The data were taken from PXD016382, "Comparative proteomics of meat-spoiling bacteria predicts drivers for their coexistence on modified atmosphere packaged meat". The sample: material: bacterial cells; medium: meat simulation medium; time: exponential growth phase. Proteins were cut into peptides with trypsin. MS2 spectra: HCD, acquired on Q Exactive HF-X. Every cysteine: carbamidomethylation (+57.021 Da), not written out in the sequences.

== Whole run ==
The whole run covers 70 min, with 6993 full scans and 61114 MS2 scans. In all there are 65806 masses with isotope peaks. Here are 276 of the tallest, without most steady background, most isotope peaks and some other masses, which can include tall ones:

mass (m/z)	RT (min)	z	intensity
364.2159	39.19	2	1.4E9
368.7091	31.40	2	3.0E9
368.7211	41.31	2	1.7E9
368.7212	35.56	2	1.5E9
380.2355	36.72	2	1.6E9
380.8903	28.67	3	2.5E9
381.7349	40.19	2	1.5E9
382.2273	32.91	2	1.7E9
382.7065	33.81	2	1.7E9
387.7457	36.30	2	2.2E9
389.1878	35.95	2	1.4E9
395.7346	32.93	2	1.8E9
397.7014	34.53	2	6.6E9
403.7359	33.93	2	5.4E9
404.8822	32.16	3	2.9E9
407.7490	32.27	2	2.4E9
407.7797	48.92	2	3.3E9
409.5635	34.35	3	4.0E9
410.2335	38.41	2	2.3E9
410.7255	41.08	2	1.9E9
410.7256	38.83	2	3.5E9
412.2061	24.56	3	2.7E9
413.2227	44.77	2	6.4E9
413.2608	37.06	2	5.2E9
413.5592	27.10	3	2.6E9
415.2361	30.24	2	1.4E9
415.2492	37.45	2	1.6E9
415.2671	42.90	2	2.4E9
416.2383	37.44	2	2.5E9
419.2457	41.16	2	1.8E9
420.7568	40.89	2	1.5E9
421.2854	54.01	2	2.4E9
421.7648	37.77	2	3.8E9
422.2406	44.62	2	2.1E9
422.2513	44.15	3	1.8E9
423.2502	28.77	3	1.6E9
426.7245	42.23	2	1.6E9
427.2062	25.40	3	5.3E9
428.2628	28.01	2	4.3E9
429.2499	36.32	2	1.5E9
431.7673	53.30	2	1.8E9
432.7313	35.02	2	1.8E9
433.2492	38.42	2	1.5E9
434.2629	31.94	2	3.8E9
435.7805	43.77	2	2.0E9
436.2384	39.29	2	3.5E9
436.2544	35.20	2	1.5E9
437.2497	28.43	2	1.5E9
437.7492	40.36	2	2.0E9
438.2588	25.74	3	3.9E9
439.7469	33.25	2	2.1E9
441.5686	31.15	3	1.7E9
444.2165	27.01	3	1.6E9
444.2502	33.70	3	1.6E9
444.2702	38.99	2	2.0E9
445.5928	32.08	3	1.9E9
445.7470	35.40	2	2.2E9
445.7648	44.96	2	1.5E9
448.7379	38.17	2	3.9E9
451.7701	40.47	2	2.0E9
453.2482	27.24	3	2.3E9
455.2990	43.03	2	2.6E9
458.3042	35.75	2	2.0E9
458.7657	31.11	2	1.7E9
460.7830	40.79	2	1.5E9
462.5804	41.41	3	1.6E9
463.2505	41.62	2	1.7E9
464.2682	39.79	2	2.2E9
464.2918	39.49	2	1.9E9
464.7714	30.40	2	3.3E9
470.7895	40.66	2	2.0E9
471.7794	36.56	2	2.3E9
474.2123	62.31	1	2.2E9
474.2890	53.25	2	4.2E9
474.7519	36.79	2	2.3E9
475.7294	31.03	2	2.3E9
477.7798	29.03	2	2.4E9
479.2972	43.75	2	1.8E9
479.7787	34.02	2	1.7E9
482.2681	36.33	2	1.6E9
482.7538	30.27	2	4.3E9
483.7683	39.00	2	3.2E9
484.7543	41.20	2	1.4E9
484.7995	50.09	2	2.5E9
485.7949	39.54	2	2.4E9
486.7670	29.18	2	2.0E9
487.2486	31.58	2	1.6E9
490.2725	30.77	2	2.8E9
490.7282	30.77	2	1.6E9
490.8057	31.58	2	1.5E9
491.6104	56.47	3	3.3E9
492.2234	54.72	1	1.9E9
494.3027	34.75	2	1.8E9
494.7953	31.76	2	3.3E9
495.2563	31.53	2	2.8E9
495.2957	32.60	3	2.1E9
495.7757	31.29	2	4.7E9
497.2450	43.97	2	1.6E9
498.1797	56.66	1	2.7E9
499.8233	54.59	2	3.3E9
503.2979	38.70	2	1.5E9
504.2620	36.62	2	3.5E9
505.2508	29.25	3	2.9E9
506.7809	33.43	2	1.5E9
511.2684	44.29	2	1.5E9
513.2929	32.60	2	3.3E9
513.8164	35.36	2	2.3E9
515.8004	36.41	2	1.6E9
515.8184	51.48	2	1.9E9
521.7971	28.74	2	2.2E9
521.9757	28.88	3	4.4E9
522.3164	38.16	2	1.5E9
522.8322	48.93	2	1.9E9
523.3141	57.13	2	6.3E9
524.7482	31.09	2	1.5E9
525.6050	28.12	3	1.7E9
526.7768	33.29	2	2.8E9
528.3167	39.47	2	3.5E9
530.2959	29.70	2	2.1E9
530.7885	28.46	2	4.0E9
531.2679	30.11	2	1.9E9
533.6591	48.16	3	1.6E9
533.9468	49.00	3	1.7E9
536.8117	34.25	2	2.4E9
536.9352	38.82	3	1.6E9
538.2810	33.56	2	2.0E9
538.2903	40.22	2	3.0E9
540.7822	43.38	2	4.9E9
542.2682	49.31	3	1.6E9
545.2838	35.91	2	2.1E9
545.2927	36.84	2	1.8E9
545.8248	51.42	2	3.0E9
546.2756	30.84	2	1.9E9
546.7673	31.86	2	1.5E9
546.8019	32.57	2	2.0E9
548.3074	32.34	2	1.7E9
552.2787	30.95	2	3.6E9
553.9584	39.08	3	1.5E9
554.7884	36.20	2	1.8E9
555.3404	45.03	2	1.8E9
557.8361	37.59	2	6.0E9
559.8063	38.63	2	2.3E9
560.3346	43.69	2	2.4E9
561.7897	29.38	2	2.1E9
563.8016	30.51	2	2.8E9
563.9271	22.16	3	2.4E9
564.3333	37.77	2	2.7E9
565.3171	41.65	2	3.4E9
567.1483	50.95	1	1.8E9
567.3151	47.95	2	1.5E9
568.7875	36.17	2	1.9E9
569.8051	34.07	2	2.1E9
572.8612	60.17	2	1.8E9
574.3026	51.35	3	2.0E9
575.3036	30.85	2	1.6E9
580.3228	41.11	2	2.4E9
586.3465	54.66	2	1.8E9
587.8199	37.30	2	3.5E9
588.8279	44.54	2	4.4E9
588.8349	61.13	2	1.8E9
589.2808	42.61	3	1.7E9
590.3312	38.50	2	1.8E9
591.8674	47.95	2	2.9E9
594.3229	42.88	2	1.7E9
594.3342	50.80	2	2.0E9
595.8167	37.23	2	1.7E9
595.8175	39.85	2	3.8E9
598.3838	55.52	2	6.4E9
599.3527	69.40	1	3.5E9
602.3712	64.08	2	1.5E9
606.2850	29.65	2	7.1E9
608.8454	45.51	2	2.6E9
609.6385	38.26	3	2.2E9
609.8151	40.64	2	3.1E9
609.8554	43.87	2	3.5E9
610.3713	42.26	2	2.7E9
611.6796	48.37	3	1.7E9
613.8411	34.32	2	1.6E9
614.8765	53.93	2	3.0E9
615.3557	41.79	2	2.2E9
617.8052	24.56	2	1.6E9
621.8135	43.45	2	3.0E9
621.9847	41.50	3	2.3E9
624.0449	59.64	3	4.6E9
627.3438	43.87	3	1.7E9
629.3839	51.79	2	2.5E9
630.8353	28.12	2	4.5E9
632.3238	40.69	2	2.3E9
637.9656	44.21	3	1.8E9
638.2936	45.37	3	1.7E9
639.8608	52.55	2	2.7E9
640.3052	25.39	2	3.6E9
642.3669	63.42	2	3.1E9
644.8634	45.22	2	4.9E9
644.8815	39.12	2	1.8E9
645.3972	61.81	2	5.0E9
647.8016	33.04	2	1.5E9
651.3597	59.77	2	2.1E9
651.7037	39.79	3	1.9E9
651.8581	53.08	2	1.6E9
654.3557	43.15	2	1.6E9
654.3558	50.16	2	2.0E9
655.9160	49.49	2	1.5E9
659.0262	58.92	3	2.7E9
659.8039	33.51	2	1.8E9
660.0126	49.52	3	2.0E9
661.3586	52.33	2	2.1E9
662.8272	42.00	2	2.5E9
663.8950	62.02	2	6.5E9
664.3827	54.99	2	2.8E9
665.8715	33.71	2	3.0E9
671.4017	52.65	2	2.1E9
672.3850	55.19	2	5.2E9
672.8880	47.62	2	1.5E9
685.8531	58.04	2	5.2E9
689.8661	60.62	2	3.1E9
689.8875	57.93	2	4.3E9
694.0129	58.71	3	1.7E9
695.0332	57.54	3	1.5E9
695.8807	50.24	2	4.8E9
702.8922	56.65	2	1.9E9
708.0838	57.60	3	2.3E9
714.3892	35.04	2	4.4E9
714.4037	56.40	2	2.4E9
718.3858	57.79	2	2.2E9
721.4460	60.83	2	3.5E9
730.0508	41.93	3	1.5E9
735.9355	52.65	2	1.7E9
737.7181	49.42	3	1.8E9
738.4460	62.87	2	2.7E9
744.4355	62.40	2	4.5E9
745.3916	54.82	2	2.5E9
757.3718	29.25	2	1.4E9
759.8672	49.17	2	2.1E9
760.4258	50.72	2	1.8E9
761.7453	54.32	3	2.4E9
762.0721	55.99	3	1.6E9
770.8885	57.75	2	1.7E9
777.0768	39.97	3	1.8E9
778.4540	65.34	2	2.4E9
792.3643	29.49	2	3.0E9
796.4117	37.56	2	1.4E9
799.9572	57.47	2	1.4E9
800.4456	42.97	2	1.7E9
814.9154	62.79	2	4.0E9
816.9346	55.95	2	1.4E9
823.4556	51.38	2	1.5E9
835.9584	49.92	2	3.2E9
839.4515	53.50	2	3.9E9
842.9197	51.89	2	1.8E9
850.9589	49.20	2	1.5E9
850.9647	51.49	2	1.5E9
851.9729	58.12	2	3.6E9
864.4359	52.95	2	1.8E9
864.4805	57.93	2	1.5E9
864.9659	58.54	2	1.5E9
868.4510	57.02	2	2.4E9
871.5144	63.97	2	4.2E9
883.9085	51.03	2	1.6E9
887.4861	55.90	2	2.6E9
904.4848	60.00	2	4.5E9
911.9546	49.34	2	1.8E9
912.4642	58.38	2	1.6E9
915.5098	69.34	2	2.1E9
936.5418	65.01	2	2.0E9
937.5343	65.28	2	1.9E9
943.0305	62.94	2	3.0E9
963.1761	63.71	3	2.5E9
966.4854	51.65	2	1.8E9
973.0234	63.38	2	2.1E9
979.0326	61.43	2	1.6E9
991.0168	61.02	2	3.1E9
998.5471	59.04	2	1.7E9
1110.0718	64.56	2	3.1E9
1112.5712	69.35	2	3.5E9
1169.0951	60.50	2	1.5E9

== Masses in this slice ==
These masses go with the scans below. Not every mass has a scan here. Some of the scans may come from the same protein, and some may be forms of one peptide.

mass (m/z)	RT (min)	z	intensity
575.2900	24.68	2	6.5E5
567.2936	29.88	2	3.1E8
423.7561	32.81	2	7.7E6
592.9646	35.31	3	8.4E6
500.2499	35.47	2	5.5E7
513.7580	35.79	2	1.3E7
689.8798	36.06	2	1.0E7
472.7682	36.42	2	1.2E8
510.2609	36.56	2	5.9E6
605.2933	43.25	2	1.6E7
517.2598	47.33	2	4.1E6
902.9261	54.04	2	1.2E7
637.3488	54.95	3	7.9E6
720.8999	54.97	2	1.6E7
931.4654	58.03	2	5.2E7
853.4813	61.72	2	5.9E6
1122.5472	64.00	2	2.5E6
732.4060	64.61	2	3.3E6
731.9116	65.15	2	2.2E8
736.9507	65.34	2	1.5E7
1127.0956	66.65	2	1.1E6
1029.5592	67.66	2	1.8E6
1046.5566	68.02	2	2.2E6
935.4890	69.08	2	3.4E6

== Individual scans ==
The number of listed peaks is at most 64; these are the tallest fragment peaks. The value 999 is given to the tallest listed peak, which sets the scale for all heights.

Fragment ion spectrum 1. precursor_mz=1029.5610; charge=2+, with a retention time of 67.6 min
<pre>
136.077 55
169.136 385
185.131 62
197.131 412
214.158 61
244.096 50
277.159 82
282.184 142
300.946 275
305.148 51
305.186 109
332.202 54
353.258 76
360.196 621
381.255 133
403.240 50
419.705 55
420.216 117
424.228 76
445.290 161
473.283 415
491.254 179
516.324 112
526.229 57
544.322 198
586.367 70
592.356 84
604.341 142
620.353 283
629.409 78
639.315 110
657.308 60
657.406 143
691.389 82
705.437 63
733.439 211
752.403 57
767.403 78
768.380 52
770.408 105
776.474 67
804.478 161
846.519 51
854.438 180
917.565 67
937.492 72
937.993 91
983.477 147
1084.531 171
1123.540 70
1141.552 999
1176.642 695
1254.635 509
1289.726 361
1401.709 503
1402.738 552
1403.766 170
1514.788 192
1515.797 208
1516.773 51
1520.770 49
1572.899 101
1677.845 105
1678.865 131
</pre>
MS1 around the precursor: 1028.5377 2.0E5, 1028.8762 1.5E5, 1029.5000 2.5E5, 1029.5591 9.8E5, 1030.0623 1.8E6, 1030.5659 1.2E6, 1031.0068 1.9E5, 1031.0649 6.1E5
Peptide call: LAPVYLFLGTESYLADSAK
Posterior probability: 0.99
Protein: DNA polymerase III subunit delta (CKN69_11130, A0A7Z8CYI0)
What each peak is: y3 305.186, y4 420.216, y5 491.254, y6 604.341, y7 767.403, y8 854.438, y9 983.477, y10 1084.531, y11 1141.552, y12 1254.635, y13 1401.709, y14 1514.788, y15 1677.845, y17²⁺ 937.492, b2 185.131, b3 282.184, b4 381.255, b5 544.322, b6 657.406, b7 804.478, b8 917.565, y11-H2O 1123.540, a4 353.258, a5 516.324, a6 629.409, internal PV-CO 169.136, internal PV 197.131, internal YL 277.159, internal PVY 360.196, internal YLF 424.228, internal PVYL 473.283, internal PVYLF 620.353, internal PVYLFL 733.439, imm(Y) 136.077, y17²⁺ isotope 937.993, y14 isotope 1515.797

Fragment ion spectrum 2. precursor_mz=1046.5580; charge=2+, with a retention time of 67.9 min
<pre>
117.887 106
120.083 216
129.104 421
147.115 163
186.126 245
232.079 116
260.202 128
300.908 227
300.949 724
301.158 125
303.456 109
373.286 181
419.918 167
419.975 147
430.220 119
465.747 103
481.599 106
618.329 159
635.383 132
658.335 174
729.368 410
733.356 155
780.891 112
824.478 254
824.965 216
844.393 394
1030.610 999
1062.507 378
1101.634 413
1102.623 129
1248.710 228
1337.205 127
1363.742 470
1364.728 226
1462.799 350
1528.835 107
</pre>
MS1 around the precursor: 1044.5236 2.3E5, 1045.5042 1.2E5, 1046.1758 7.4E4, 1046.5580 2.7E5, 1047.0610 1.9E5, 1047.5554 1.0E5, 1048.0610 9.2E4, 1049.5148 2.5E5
Peptide call: [Gln->pyro-Glu]-QAFDGKVDFAPLANFDLLK
Posterior probability: 0.99
Protein: Purine nucleoside phosphorylase DeoD-type (deoD, A0AAW8RFZ7)
What each peak is: y1 147.115, y2 260.202, y3 373.286, y5 635.383, y9 1030.610, y10 1101.634, y11 1248.710, y12 1363.742, y13 1462.799, y15²⁺ 824.478, b7 729.368, b8 844.393, b10 1062.507, y1-H2O 129.104, internal GK 186.126, imm(F) 120.083

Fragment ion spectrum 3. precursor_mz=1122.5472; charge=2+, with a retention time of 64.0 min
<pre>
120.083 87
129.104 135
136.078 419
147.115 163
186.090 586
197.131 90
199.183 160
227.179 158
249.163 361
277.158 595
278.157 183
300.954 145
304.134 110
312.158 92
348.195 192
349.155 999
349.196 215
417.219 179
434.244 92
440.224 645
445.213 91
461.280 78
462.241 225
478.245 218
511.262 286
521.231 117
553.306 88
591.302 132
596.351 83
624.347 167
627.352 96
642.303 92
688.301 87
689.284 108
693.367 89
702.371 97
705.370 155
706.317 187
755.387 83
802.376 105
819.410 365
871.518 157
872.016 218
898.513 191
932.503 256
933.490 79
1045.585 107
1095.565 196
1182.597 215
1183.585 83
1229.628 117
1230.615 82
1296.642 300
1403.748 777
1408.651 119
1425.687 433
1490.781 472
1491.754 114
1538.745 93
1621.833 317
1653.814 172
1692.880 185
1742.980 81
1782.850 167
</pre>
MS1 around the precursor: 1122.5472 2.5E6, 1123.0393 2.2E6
Peptide call: ANYIEDLENSYLNNIEAMK
Posterior probability: 0.50
Runners-up: ANYIEDIENSYLNNLEAMK, probability 0.50
Leucine and isoleucine cannot be told apart here.
Protein: Cardiolipin synthase (cls, A0AAW8R6A7)
What each peak is (first sequence): y1 147.115, y2 278.157, y3 349.196, y4 478.245, y6 705.370, y7 819.410, y8 932.503, y9 1095.565, y10 1182.597, y11 1296.642, y12 1425.687, y14 1653.814, y15 1782.850, b2 186.090, b3 349.155, b4 462.241, b6 706.317, y1-H2O 129.104, b4-NH3 445.213, b6-H2O 688.301, b6-NH3 689.284, b7-NH3 802.376, b12-NH3 1408.651, a4 434.244, internal YIED 521.231, imm(Y) 136.078
Probable co-eluting peptide: IYYLAMSPNFFGTITEHLK, 2+, precursor 1123.09. Ions: b2 277.158, b3 440.224, b4 553.306, b5 624.347, y5 627.352, b6 755.387, y8 898.513, y9 1045.585, y12 1403.748, y13 1490.781, y14 1621.833

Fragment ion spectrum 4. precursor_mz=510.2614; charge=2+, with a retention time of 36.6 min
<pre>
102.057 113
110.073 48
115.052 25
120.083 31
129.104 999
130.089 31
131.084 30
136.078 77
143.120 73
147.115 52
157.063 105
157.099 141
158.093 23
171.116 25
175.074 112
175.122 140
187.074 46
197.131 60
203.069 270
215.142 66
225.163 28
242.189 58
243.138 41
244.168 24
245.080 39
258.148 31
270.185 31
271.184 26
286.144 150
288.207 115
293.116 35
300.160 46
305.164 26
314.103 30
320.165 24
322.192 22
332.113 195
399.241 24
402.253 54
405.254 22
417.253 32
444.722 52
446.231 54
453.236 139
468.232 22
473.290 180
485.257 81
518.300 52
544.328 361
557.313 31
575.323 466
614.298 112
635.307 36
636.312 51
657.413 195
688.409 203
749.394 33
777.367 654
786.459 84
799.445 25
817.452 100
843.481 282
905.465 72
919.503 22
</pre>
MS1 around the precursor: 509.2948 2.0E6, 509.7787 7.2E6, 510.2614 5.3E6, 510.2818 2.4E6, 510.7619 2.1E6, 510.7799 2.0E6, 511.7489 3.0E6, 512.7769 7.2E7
Peptide call: SDELGTEIR
Posterior probability: 0.50
Runners-up: SDELGTELR, probability 0.50
Leucine and isoleucine cannot be told apart here.
Protein: Cardiolipin synthase (cls, A0AAW8R6A7)
What each peak is (first sequence): y1 175.122, y2 288.207, y3 417.253, y4 518.300, y5 575.323, y6 688.409, y7 817.452, b2 203.069, b3 332.113, y1-NH3 158.093, y2-NH3 271.184, y3-H2O 399.241, y5-H2O 557.313, y7-H2O 799.445, b3-H2O 314.103, a2 175.074, internal ELG 300.160, imm(E) 102.057

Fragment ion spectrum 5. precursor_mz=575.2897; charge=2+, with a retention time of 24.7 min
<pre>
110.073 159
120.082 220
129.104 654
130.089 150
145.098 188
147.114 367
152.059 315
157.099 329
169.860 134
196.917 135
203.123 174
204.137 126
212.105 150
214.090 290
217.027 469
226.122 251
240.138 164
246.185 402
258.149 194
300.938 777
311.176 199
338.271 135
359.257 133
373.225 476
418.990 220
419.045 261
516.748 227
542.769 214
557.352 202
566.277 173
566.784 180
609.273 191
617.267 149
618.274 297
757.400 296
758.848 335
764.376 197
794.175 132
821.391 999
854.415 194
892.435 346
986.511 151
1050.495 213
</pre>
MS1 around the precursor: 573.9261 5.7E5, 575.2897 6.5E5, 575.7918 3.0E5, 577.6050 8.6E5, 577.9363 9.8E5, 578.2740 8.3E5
Peptide call: VGTAGGM[Oxidation]QADVK
Posterior probability: 0.99
Protein: Purine nucleoside phosphorylase DeoD-type (deoD, A0AAW8RFZ7)
What each peak is: y1 147.114, y2 246.185, y7 764.376, y8 821.391, y9 892.435, y11 1050.495, b2 157.099, b3 258.149, y1-NH3 130.089, y11-H2O²⁺ 516.748, b3-H2O 240.138, b4-H2O 311.176, a2 129.104, precursor-H2O²⁺ 566.277, precursor-NH3²⁺ 566.784

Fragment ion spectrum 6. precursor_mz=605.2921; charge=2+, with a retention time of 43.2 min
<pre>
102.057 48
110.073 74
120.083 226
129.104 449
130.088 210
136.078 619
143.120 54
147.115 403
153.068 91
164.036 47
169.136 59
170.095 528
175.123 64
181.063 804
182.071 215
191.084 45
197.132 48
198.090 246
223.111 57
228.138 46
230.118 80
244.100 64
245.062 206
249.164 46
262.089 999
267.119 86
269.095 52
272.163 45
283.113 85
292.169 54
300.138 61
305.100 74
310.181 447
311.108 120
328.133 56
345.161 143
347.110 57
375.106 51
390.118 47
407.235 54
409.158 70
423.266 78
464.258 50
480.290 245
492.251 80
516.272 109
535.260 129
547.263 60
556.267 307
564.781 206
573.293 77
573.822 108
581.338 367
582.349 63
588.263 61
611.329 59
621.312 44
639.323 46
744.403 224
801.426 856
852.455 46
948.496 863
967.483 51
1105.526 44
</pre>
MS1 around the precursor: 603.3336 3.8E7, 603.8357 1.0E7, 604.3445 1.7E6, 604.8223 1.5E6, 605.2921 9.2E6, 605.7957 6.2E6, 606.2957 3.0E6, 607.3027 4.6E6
Peptide call: NM[Oxidation]FGYTGLYK
Posterior probability: 0.99
Protein: Purine nucleoside phosphorylase DeoD-type (deoD, A0AAW8RFZ7)
What each peak is: y1 147.115, y2 310.181, y3 423.266, y4 480.290, y5 581.338, y6 744.403, y7 801.426, y8 948.496, b2 262.089, b3 409.158, y1-H2O 129.104, y1-NH3 130.088, y2-H2O 292.169, b2-CH4SO 198.090, b2-NH3 245.062, b3-CH4SO 345.161, precursor-CH4SO²⁺ 573.293, internal TGL 272.163, imm(F) 120.083, imm(Y) 136.078

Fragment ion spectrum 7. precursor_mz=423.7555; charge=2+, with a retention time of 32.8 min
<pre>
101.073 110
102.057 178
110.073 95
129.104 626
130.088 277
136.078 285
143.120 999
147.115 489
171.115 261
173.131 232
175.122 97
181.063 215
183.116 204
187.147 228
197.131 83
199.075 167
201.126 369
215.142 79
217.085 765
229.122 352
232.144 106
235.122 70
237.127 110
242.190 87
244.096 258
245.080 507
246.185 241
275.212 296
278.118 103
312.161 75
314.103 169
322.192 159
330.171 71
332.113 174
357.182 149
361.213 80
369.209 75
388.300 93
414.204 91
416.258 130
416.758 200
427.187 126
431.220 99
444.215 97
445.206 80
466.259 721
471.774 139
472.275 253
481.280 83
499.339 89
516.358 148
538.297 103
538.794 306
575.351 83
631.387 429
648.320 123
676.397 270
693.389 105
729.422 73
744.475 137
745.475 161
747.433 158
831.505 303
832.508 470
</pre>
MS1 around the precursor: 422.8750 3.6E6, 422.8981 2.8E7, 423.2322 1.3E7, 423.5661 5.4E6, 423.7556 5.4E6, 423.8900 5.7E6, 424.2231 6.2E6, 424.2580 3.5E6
Peptide call: VATTIDVK
Posterior probability: 0.99
Protein: a variant or close relative of DNA polymerase III subunit delta (CKN69_11130, A0A7Z8CYI0)
What each peak is: y1 147.115, y2 246.185, y3 361.213, y5 575.351, y6 676.397, y7 747.433, b2 171.115, y1-H2O 129.104, y1-NH3 130.088, y7-H2O 729.422, a2 143.120, internal TID-H2O 312.161, internal TID 330.171, internal TTID 431.220

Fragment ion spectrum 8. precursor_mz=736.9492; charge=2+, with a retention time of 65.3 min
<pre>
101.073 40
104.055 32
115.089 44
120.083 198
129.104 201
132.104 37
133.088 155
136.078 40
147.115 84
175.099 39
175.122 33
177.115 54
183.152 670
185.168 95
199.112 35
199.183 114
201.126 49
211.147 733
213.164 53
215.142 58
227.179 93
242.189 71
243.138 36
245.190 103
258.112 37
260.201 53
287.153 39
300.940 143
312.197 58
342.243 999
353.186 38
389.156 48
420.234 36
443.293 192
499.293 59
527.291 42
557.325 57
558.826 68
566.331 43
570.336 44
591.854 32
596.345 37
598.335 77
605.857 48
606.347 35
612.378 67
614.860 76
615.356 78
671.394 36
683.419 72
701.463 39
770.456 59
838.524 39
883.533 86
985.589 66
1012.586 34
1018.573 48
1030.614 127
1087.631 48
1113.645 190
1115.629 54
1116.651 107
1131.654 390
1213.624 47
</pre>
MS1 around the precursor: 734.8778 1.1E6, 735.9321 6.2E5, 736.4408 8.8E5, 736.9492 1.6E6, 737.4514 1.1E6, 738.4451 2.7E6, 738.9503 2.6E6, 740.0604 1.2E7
Peptide call: LKEQLASLFTPIL
Posterior probability: 0.99
Protein: Cardiolipin synthase (cls, A0AAW8R6A7)
What each peak is: y1 132.104, y2 245.190, y3 342.243, y4 443.293, b2 242.189, b4 499.293, b5 612.378, b6 683.419, b7 770.456, b8 883.533, b9 1030.614, b10 1131.654, b10²⁺ 566.331, b11²⁺ 614.860, b12²⁺ 671.394, y2-H2O 227.179, b9-H2O 1012.586, b10-H2O 1113.645, b10-H2O²⁺ 557.325, b11-H2O²⁺ 605.857, b11-NH3²⁺ 606.347, internal PI-CO 183.152, internal TP 199.112, internal SL 201.126, internal PI 211.147, internal EQ 258.112, internal TPI 312.197, imm(Q) 101.073, imm(F) 120.083

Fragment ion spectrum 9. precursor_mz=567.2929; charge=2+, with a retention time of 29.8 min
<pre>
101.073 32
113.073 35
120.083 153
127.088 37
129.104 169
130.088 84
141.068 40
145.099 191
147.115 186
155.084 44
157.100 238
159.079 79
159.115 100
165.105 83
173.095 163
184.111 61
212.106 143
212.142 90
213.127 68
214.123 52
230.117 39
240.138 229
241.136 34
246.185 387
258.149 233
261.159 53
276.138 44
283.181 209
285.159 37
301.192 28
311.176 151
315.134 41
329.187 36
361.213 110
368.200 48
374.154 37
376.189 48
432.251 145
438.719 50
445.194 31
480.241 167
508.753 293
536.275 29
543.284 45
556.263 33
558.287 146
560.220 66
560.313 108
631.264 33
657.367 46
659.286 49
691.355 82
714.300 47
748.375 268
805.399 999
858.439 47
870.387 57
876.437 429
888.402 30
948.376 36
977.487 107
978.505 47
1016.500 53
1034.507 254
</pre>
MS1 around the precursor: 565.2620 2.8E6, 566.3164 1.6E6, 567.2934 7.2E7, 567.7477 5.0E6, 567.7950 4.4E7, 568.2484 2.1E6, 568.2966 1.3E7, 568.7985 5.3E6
Compared with scan 5, the neutral mass is about 15.99 Da lighter. Shared peaks include scan 5's b2, b3, y1 and y2. Moved by the same mass: that scan's y7 to 748.375, y8 to 805.399, y9 to 876.437, y11 to 1034.507.
Peptide call: VGTAGGMQADVK
Posterior probability: 0.99
Protein: Purine nucleoside phosphorylase DeoD-type (deoD, A0AAW8RFZ7)
What each peak is: y1 147.115, y2 246.185, y3 361.213, y4 432.251, y5 560.313, y6 691.355, y7 748.375, y8 805.399, y9 876.437, y9²⁺ 438.719, y10 977.487, y11 1034.507, b2 157.100, b3 258.149, b4 329.187, b10 888.402, y1-NH3 130.088, y5-NH3 543.284, y10-H2O²⁺ 480.241, y11-H2O 1016.500, y11-H2O²⁺ 508.753, b3-H2O 240.138, b4-H2O 311.176, b5-H2O 368.200, b7-H2O 556.263, b10-H2O 870.387, a2 129.104, a4 301.192, precursor-H2O²⁺ 558.287, internal GT-H2O 141.068, internal TA-CO 145.099, internal TA-H2O 155.084, internal GT 159.079, internal TA 173.095, internal GTA-H2O 212.106, internal GTA 230.117, internal QAD 315.134, internal GGMQ 374.154, imm(Q) 101.073

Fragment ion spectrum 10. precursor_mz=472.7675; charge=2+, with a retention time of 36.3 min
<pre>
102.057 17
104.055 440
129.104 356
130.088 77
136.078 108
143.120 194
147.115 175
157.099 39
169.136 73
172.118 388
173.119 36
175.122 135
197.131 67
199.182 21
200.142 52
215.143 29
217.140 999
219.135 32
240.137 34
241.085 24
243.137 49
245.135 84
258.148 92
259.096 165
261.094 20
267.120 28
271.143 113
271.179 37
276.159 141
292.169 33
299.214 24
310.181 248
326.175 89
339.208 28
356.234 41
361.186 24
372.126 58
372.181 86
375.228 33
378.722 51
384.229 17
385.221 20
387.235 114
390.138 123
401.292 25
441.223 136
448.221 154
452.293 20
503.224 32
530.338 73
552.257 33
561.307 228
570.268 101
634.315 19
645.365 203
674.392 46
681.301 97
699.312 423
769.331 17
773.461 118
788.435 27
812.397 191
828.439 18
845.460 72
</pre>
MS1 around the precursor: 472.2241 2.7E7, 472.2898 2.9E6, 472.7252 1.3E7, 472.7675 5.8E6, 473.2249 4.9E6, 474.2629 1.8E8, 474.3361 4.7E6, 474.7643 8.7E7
Peptide call: VGNILSADR
Posterior probability: 0.99
Protein: Purine nucleoside phosphorylase DeoD-type (deoD, A0AAW8RFZ7)
What each peak is: y1 175.122, y3 361.186, y4 448.221, y5 561.307, y6 674.392, y7 788.435, y8 845.460, b2 157.099, b3 271.143, b4 384.229, y8-NH3 828.439, a2 129.104, a4 356.234

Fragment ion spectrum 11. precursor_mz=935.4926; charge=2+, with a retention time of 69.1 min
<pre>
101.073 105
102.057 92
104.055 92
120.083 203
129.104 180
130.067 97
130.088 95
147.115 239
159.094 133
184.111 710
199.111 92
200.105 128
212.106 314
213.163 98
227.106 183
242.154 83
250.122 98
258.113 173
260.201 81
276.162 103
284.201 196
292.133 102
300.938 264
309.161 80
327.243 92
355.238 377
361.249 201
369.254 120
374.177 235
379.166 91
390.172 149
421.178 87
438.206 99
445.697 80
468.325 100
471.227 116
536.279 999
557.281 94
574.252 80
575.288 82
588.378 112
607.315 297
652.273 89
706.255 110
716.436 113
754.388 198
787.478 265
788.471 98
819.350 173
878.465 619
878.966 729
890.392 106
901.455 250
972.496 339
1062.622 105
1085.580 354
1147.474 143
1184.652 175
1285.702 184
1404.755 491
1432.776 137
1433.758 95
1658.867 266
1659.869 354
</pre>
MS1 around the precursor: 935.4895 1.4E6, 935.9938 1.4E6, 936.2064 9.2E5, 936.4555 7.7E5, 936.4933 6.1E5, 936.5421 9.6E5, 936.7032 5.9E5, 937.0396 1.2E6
Peptide call: NPPEFTVLAFFAPYEK
Posterior probability: 0.99
Protein: DNA polymerase III subunit delta (CKN69_11130, A0A7Z8CYI0)
What each peak is: y1 147.115, y2 276.162, y4 536.279, y5 607.315, y6 754.388, y7 901.455, y8 972.496, y9 1085.580, y10 1184.652, y11 1285.702, y12 1432.776, y14 1658.867, y15²⁺ 878.465, b2 212.106, b3 309.161, b4 438.206, y1-H2O 129.104, y1-NH3 130.088, b3-NH3 292.133, b4-NH3 421.178, a2 184.111, internal PE-CO 199.111, internal VL 213.163, internal PE 227.106, internal VLA 284.201, internal PEF 374.177, internal PYE 390.172, internal PPEF 471.227, imm(E) 102.057, imm(F) 120.083, y15²⁺ isotope 878.966, y14 isotope 1659.869

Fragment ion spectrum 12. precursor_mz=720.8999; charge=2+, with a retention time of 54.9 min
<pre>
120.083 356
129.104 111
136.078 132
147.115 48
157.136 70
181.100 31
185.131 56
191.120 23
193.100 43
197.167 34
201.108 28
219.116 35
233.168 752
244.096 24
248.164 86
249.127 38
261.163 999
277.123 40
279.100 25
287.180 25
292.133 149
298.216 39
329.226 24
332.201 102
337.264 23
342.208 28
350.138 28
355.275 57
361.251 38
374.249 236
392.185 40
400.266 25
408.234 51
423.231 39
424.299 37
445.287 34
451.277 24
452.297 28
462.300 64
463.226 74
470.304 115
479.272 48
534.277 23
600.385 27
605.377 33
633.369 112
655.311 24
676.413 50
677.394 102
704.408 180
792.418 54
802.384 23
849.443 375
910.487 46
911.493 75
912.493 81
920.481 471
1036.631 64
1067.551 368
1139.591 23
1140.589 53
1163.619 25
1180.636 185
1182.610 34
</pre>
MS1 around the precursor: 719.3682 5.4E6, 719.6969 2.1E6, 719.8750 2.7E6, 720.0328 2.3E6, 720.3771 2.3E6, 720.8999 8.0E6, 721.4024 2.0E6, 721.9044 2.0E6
Peptide call: LFLFAGDSQTITK
Posterior probability: 0.99
Protein: DNA polymerase III subunit delta (CKN69_11130, A0A7Z8CYI0)
What each peak is: y1 147.115, y2 248.164, y3 361.251, y4 462.300, y6 677.394, y7 792.418, y8 849.443, y9 920.481, y10 1067.551, y10²⁺ 534.277, y11 1180.636, b2 261.163, b3 374.249, y1-H2O 129.104, y11-NH3 1163.619, a2 233.168, internal FA-CO 191.120, internal FA 219.116, internal AGD 244.096, internal LFA 332.201, internal FLF 408.234, internal FLFA 479.272, imm(F) 120.083

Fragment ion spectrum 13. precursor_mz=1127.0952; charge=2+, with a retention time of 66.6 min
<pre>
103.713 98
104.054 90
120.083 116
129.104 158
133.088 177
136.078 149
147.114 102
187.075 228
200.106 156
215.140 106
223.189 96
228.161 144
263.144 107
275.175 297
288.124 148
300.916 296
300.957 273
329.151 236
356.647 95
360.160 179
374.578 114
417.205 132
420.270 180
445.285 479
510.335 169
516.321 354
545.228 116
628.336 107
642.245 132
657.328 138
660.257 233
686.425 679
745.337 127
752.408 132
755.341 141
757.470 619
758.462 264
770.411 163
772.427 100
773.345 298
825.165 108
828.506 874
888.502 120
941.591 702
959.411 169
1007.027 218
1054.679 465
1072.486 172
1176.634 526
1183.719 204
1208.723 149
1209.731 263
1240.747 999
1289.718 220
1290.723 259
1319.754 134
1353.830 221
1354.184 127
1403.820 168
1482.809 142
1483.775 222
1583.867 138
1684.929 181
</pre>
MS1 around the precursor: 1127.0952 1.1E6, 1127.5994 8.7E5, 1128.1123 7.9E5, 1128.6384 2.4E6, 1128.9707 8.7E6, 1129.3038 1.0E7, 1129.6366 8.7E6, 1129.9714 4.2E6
Peptide call: unassigned

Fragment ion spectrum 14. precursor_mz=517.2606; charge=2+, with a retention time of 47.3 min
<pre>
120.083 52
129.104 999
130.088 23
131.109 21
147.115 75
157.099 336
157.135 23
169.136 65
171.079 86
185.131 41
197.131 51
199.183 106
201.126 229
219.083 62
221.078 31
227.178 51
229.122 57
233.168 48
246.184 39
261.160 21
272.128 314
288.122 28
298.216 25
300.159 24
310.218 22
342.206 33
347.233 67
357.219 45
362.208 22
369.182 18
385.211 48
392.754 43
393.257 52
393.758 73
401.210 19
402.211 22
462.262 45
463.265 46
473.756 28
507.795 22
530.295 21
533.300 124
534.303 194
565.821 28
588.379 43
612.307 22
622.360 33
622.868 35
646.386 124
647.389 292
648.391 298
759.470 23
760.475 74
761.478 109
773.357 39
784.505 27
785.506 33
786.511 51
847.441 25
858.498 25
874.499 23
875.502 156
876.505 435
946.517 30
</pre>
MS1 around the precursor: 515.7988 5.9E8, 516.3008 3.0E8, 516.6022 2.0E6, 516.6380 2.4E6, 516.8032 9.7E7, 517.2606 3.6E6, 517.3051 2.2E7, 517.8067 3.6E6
Peptide call: unidentified

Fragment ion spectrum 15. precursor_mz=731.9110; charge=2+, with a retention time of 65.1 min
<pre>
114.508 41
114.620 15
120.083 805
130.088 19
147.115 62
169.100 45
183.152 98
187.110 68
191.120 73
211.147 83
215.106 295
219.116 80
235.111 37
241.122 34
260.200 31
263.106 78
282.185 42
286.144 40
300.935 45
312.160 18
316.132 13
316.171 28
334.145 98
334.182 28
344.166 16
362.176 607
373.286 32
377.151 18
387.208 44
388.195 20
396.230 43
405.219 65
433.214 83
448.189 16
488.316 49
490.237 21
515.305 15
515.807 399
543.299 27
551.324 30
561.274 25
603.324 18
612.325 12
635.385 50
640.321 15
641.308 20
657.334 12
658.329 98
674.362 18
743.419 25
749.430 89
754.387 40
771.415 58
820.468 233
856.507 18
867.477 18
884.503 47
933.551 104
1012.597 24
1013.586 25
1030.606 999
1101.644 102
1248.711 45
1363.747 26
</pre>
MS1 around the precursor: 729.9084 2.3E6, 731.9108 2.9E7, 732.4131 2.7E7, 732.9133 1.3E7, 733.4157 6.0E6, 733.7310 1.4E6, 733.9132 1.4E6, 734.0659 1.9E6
Against scan 2, this peptide measures about 629.29 Da lighter. Shared peaks include that scan's y1, y2, y3, y5, y9, y10, y11 and y12. Shifted by that mass: that scan's b8 to 215.106 (b2 here), b10 to 433.214 (b4 here).
Peptide call: VDFAPLANFDLLK
Posterior probability: 0.99
Protein: Purine nucleoside phosphorylase DeoD-type (deoD, A0AAW8RFZ7)
What each peak is: y1 147.115, y2 260.200, y3 373.286, y4 488.316, y5 635.385, y6 749.430, y7 820.468, y8 933.551, y9 1030.606, y9²⁺ 515.807, y10 1101.644, y10²⁺ 551.324, y11 1248.711, y12 1363.747, b2 215.106, b3 362.176, b4 433.214, y1-NH3 130.088, y9-H2O 1012.597, y9-NH3 1013.586, b3-H2O 344.166, a2 187.110, a3 334.182, a4 405.219, internal AP 169.100, internal PL-CO 183.152, internal FA-CO 191.120, internal PL 211.147, internal FA 219.116, internal DF-CO 235.111, internal DF 263.106, internal APL 282.185, internal FAP 316.171, internal DFA 334.145, internal NFD 377.151, internal PLAN 396.230, internal ANFD 448.189, internal NFDL 490.237, internal PLANF 543.299, internal PLANFD 658.329, imm(F) 120.083

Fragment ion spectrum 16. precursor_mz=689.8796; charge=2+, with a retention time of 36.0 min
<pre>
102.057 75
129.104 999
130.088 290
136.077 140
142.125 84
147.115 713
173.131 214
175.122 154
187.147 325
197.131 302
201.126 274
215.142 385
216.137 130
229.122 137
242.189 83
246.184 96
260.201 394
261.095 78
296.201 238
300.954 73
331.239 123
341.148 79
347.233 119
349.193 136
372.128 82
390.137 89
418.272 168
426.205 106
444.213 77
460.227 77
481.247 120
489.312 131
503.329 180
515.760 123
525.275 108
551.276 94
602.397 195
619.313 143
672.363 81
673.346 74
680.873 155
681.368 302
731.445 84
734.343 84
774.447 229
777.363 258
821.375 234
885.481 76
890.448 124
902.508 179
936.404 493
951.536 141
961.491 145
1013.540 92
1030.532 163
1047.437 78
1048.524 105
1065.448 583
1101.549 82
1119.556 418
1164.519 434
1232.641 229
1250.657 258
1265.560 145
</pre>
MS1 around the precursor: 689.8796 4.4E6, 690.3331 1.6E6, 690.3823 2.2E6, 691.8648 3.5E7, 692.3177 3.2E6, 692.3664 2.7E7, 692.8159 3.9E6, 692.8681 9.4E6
Peptide call: KGYQQGDIASALK
Posterior probability: 0.99
Protein: DNA polymerase III subunit delta (CKN69_11130, A0A7Z8CYI0)
What each peak is: y1 147.115, y2 260.201, y3 331.239, y4 418.272, y5 489.312, y6 602.397, y8 774.447, y9 902.508, y12 1250.657, b3 349.193, b7 777.363, b8 890.448, b9 961.491, b9²⁺ 481.247, b10 1048.524, b11 1119.556, b12 1232.641, y1-H2O 129.104, y1-NH3 130.088, y2-H2O 242.189, y9-NH3 885.481, y10-NH3 1013.540, b4-NH3 460.227, b10-H2O²⁺ 515.760, b11-H2O 1101.549, b11-H2O²⁺ 551.276, precursor-H2O²⁺ 680.873, precursor-NH3²⁺ 681.368, internal DI-CO 201.126, internal DI 229.122, imm(Y) 136.077
Probable co-eluting peptide: ITVEDSDSEVER, 2+, precursor 689.83. Ions: y1 175.122, b2 215.142, y5 619.313, y6 734.343, y7 821.375, y8 936.404, y9 1065.448, y10 1164.519, y11 1265.560

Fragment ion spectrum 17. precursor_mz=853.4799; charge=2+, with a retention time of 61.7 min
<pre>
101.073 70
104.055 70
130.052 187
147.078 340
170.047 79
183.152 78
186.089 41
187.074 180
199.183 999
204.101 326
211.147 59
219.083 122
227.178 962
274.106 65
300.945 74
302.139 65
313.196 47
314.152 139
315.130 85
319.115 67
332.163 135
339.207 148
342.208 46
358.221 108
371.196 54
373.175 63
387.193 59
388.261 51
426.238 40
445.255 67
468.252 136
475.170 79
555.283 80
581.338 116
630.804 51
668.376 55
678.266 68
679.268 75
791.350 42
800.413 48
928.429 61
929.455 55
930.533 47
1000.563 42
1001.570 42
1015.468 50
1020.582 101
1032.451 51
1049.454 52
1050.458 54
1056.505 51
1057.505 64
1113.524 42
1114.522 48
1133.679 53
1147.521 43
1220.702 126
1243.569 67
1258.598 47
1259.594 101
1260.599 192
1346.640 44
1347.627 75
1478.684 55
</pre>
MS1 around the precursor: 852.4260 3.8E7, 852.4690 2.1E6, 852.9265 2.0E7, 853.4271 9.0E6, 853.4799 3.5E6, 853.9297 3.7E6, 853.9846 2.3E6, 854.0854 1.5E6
Peptide call: VSDALSLYQDLLLQK
Posterior probability: 0.90
Protein: DNA polymerase III subunit delta (CKN69_11130, A0A7Z8CYI0)
What each peak is: y3 388.261, y8 1020.582, y9 1133.679, y10 1220.702, b3 302.139, b4 373.175, b5-H2O 468.252, b6-H2O 555.283, b7-H2O 668.376, imm(Q) 101.073

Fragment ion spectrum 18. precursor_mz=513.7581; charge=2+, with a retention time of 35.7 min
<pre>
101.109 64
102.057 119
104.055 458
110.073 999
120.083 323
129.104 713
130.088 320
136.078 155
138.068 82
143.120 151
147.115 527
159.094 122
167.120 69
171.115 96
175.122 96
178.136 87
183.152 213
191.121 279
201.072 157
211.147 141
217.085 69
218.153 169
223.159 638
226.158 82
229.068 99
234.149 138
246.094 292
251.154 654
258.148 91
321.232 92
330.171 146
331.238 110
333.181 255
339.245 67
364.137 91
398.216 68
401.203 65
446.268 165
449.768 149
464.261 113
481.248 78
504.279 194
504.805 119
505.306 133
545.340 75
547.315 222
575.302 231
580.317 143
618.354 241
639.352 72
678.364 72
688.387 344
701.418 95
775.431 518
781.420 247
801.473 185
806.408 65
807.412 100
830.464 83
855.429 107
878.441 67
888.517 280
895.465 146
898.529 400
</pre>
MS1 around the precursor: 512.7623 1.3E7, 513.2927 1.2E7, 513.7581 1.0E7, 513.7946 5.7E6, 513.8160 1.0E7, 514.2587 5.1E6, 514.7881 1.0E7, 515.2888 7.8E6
Peptide call: MNYASEIAK
Posterior probability: 0.99
Protein: DNA polymerase III subunit delta (CKN69_11130, A0A7Z8CYI0)
What each peak is: y1 147.115, y2 218.153, y3 331.238, y5 547.315, y6 618.354, y7 781.420, y8 895.465, b2 246.094, y1-H2O 129.104, y1-NH3 130.088, y8-NH3 878.441, b2-NH3 229.068, internal SEI 330.171, imm(K) 101.109, imm(E) 102.057, imm(M) 104.055, imm(Y) 136.078
Probable co-eluting peptide: HLTEVLGEK, 2+, precursor 513.29. Ions: b2 251.154, y3 333.181, y4 446.268, b4 481.248, y5 545.340, b5 580.317, y7 775.431, y8 888.517

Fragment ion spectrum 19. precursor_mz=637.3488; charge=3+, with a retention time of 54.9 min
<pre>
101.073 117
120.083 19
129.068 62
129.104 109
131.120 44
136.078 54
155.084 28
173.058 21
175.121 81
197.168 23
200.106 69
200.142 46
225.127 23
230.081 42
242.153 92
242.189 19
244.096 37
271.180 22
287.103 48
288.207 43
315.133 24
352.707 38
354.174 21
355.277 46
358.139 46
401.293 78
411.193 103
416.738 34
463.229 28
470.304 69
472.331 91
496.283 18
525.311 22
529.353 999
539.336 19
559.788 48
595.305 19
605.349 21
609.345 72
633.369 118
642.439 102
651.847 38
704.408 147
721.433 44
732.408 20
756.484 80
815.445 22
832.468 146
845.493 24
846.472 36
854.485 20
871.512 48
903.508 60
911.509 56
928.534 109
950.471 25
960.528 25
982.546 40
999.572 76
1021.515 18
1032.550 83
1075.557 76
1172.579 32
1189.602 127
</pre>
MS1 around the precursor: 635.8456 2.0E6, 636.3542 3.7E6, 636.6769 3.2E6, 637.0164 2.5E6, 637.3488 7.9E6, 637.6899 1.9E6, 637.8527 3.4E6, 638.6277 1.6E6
Peptide call: unidentified

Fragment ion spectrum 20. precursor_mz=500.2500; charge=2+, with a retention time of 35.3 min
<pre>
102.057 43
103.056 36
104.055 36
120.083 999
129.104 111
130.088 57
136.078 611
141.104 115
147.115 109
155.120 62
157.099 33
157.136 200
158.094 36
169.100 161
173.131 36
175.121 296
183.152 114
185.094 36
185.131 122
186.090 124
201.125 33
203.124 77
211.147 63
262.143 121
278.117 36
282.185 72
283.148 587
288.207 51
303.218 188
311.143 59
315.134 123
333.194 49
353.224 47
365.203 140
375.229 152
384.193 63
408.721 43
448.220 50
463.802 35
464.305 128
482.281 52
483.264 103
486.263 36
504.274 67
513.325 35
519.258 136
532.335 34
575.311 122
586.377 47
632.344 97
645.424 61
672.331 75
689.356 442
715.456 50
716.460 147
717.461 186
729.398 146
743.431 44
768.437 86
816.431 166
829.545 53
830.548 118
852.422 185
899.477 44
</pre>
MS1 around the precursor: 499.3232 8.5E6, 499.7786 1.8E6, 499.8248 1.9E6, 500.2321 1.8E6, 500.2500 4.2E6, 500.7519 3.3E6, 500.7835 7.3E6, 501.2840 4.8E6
Peptide call: FYNAELDK
Posterior probability: 0.99
Protein: Purine nucleoside phosphorylase DeoD-type (deoD, A0AAW8RFZ7)
What each peak is: y1 147.115, y2 262.143, y3 375.229, y4 504.274, y5 575.311, y6 689.356, y7 852.422, b2 311.143, y1-H2O 129.104, y1-NH3 130.088, y4-H2O 486.263, y6-NH3 672.331, a2 283.148, internal NA-CO 158.094, internal NA 186.090, internal YN 278.117, internal NAE 315.134, imm(E) 102.057, imm(F) 120.083, imm(Y) 136.078

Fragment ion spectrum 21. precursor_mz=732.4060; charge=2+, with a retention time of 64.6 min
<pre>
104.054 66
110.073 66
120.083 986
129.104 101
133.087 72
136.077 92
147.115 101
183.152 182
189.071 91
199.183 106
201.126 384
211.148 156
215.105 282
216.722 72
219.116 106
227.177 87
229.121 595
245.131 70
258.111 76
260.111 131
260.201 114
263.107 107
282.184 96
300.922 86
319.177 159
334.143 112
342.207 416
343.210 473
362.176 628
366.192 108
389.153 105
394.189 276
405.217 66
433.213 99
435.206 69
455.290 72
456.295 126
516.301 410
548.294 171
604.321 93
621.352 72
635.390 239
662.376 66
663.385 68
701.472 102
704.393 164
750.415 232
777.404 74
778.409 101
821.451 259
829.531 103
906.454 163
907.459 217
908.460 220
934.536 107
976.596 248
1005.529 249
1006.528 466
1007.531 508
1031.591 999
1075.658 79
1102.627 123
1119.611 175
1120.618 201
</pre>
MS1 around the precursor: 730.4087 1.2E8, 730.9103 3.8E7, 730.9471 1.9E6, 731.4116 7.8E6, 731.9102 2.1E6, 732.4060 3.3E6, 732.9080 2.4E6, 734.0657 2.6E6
Relative to scan 15, the neutral mass is about 0.99 Da heavier. Recurring here: that scan's b2, b3, b4, y1, y2 and y5. Moved by the same mass, divided by the ion's charge: that scan's y6 to 750.415, y7 to 821.451, y8 to 934.536, y9 to 1031.591, y9²⁺ to 516.301.
Peptide call: VDFAPLAN[Deamidated]FDLLK
Posterior probability: 0.99
Protein: Purine nucleoside phosphorylase DeoD-type (deoD, A0AAW8RFZ7)
What each peak is: y1 147.115, y2 260.201, y5 635.390, y6 750.415, y7 821.451, y8 934.536, y9 1031.591, y9²⁺ 516.301, y10 1102.627, b2 215.105, b3 362.176, b4 433.213, y1-H2O 129.104, a4 405.217, internal APL 282.184, internal DFA 334.143, internal DLL 342.207, imm(F) 120.083

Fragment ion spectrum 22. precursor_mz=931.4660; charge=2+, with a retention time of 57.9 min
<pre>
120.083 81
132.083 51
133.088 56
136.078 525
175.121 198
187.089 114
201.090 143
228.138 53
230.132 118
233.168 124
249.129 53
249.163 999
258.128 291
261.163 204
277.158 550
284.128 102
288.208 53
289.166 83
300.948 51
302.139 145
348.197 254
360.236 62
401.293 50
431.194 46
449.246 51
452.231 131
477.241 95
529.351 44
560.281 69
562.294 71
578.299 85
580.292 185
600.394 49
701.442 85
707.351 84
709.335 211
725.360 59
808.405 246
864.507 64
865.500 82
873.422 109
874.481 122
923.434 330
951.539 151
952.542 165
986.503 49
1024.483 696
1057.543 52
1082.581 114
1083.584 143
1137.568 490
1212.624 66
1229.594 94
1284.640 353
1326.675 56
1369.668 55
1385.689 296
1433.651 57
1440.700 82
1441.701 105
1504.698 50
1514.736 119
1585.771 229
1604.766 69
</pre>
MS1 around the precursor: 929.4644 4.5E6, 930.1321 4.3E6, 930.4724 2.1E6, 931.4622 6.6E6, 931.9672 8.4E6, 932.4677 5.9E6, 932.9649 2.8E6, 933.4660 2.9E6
Peptide call: YIAETFLTDVEQYNR
Posterior probability: 0.99
Protein: Purine nucleoside phosphorylase DeoD-type (deoD, A0AAW8RFZ7)
What each peak is: y1 175.121, y2 289.166, y3 452.231, y4 580.292, y5 709.335, y6 808.405, y7 923.434, y8 1024.483, y9 1137.568, y10 1284.640, y11 1385.689, y12 1514.736, y13 1585.771, b2 277.158, b3 348.197, b4 477.241, b6 725.360, b5-H2O 560.281, b6-H2O 707.351, a2 249.163, a4 449.246, internal AE 201.090, internal FL-CO 233.168, internal TF 249.129, internal FL 261.163, internal AET-H2O 284.128, internal AET 302.139, imm(F) 120.083, imm(Y) 136.078

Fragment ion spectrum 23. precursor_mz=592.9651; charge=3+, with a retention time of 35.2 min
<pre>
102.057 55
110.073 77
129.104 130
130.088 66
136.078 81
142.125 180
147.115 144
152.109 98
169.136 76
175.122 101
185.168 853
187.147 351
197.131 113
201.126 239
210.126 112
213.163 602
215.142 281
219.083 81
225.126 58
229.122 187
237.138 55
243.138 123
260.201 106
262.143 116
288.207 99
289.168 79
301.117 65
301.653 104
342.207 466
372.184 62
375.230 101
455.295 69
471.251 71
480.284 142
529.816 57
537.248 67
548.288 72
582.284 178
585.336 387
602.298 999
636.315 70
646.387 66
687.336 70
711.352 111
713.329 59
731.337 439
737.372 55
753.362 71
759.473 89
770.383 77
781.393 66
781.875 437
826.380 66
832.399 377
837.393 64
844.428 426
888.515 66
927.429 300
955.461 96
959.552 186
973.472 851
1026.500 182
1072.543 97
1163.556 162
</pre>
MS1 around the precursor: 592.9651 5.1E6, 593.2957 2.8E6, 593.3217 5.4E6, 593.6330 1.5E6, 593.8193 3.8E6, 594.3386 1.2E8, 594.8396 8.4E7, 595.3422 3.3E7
Peptide call: unidentified

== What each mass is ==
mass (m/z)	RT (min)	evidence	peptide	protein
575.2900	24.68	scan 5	VGTAGGM[Oxidation]QADVK	deoD
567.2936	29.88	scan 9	VGTAGGMQADVK	deoD
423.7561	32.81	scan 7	VATTIDVK	a variant or close relative of DNA polymerase III subunit delta (A0A7Z8CYI0)
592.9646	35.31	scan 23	unassigned	-
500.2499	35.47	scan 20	FYNAELDK	deoD
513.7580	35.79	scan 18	MNYASEIAK	DNA polymerase III subunit delta (A0A7Z8CYI0)
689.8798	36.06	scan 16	KGYQQGDIASALK	DNA polymerase III subunit delta (A0A7Z8CYI0)
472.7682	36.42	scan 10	VGNILSADR	deoD
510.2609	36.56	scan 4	SDELGTEIR (I or L uncertain)	cls
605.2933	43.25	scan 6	NM[Oxidation]FGYTGLYK	deoD
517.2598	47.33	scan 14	unassigned	-
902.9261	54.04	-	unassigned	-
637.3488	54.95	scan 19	unassigned	-
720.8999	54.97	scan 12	LFLFAGDSQTITK	DNA polymerase III subunit delta (A0A7Z8CYI0)
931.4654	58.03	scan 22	YIAETFLTDVEQYNR	deoD
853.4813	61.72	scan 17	VSDALSLYQDLLLQK	DNA polymerase III subunit delta (A0A7Z8CYI0)
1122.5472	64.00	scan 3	ANYIEDLENSYLNNIEAMK (I or L uncertain)	cls
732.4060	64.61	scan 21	VDFAPLAN[Deamidated]FDLLK	deoD
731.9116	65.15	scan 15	VDFAPLANFDLLK	deoD
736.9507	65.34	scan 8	LKEQLASLFTPIL	cls
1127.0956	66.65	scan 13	unassigned	-
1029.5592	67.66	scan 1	LAPVYLFLGTESYLADSAK	DNA polymerase III subunit delta (A0A7Z8CYI0)
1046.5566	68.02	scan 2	[Gln->pyro-Glu]-QAFDGKVDFAPLANFDLLK	deoD
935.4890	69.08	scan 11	NPPEFTVLAFFAPYEK	DNA polymerase III subunit delta (A0A7Z8CYI0)

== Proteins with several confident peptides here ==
- Scans 1, 7, 11, 12, 16, 17 and 18: 7 peptides of DNA polymerase III subunit delta (CKN69_11130, A0A7Z8CYI0) or of its close relatives.
- Scans 2, 5, 6, 9, 10, 15, 20, 21 and 22: 7 peptides of Purine nucleoside phosphorylase DeoD-type (deoD, A0AAW8RFZ7). These scans cover residues 27-41, 44-53, 88-99, 118-136 and 151-167 of its 236 residues.
- Scans 3, 4 and 8: 3 peptides of Cardiolipin synthase (cls, A0AAW8R6A7). These scans cover residues 169-177, 467-485 and 493-505 of its 505 residues.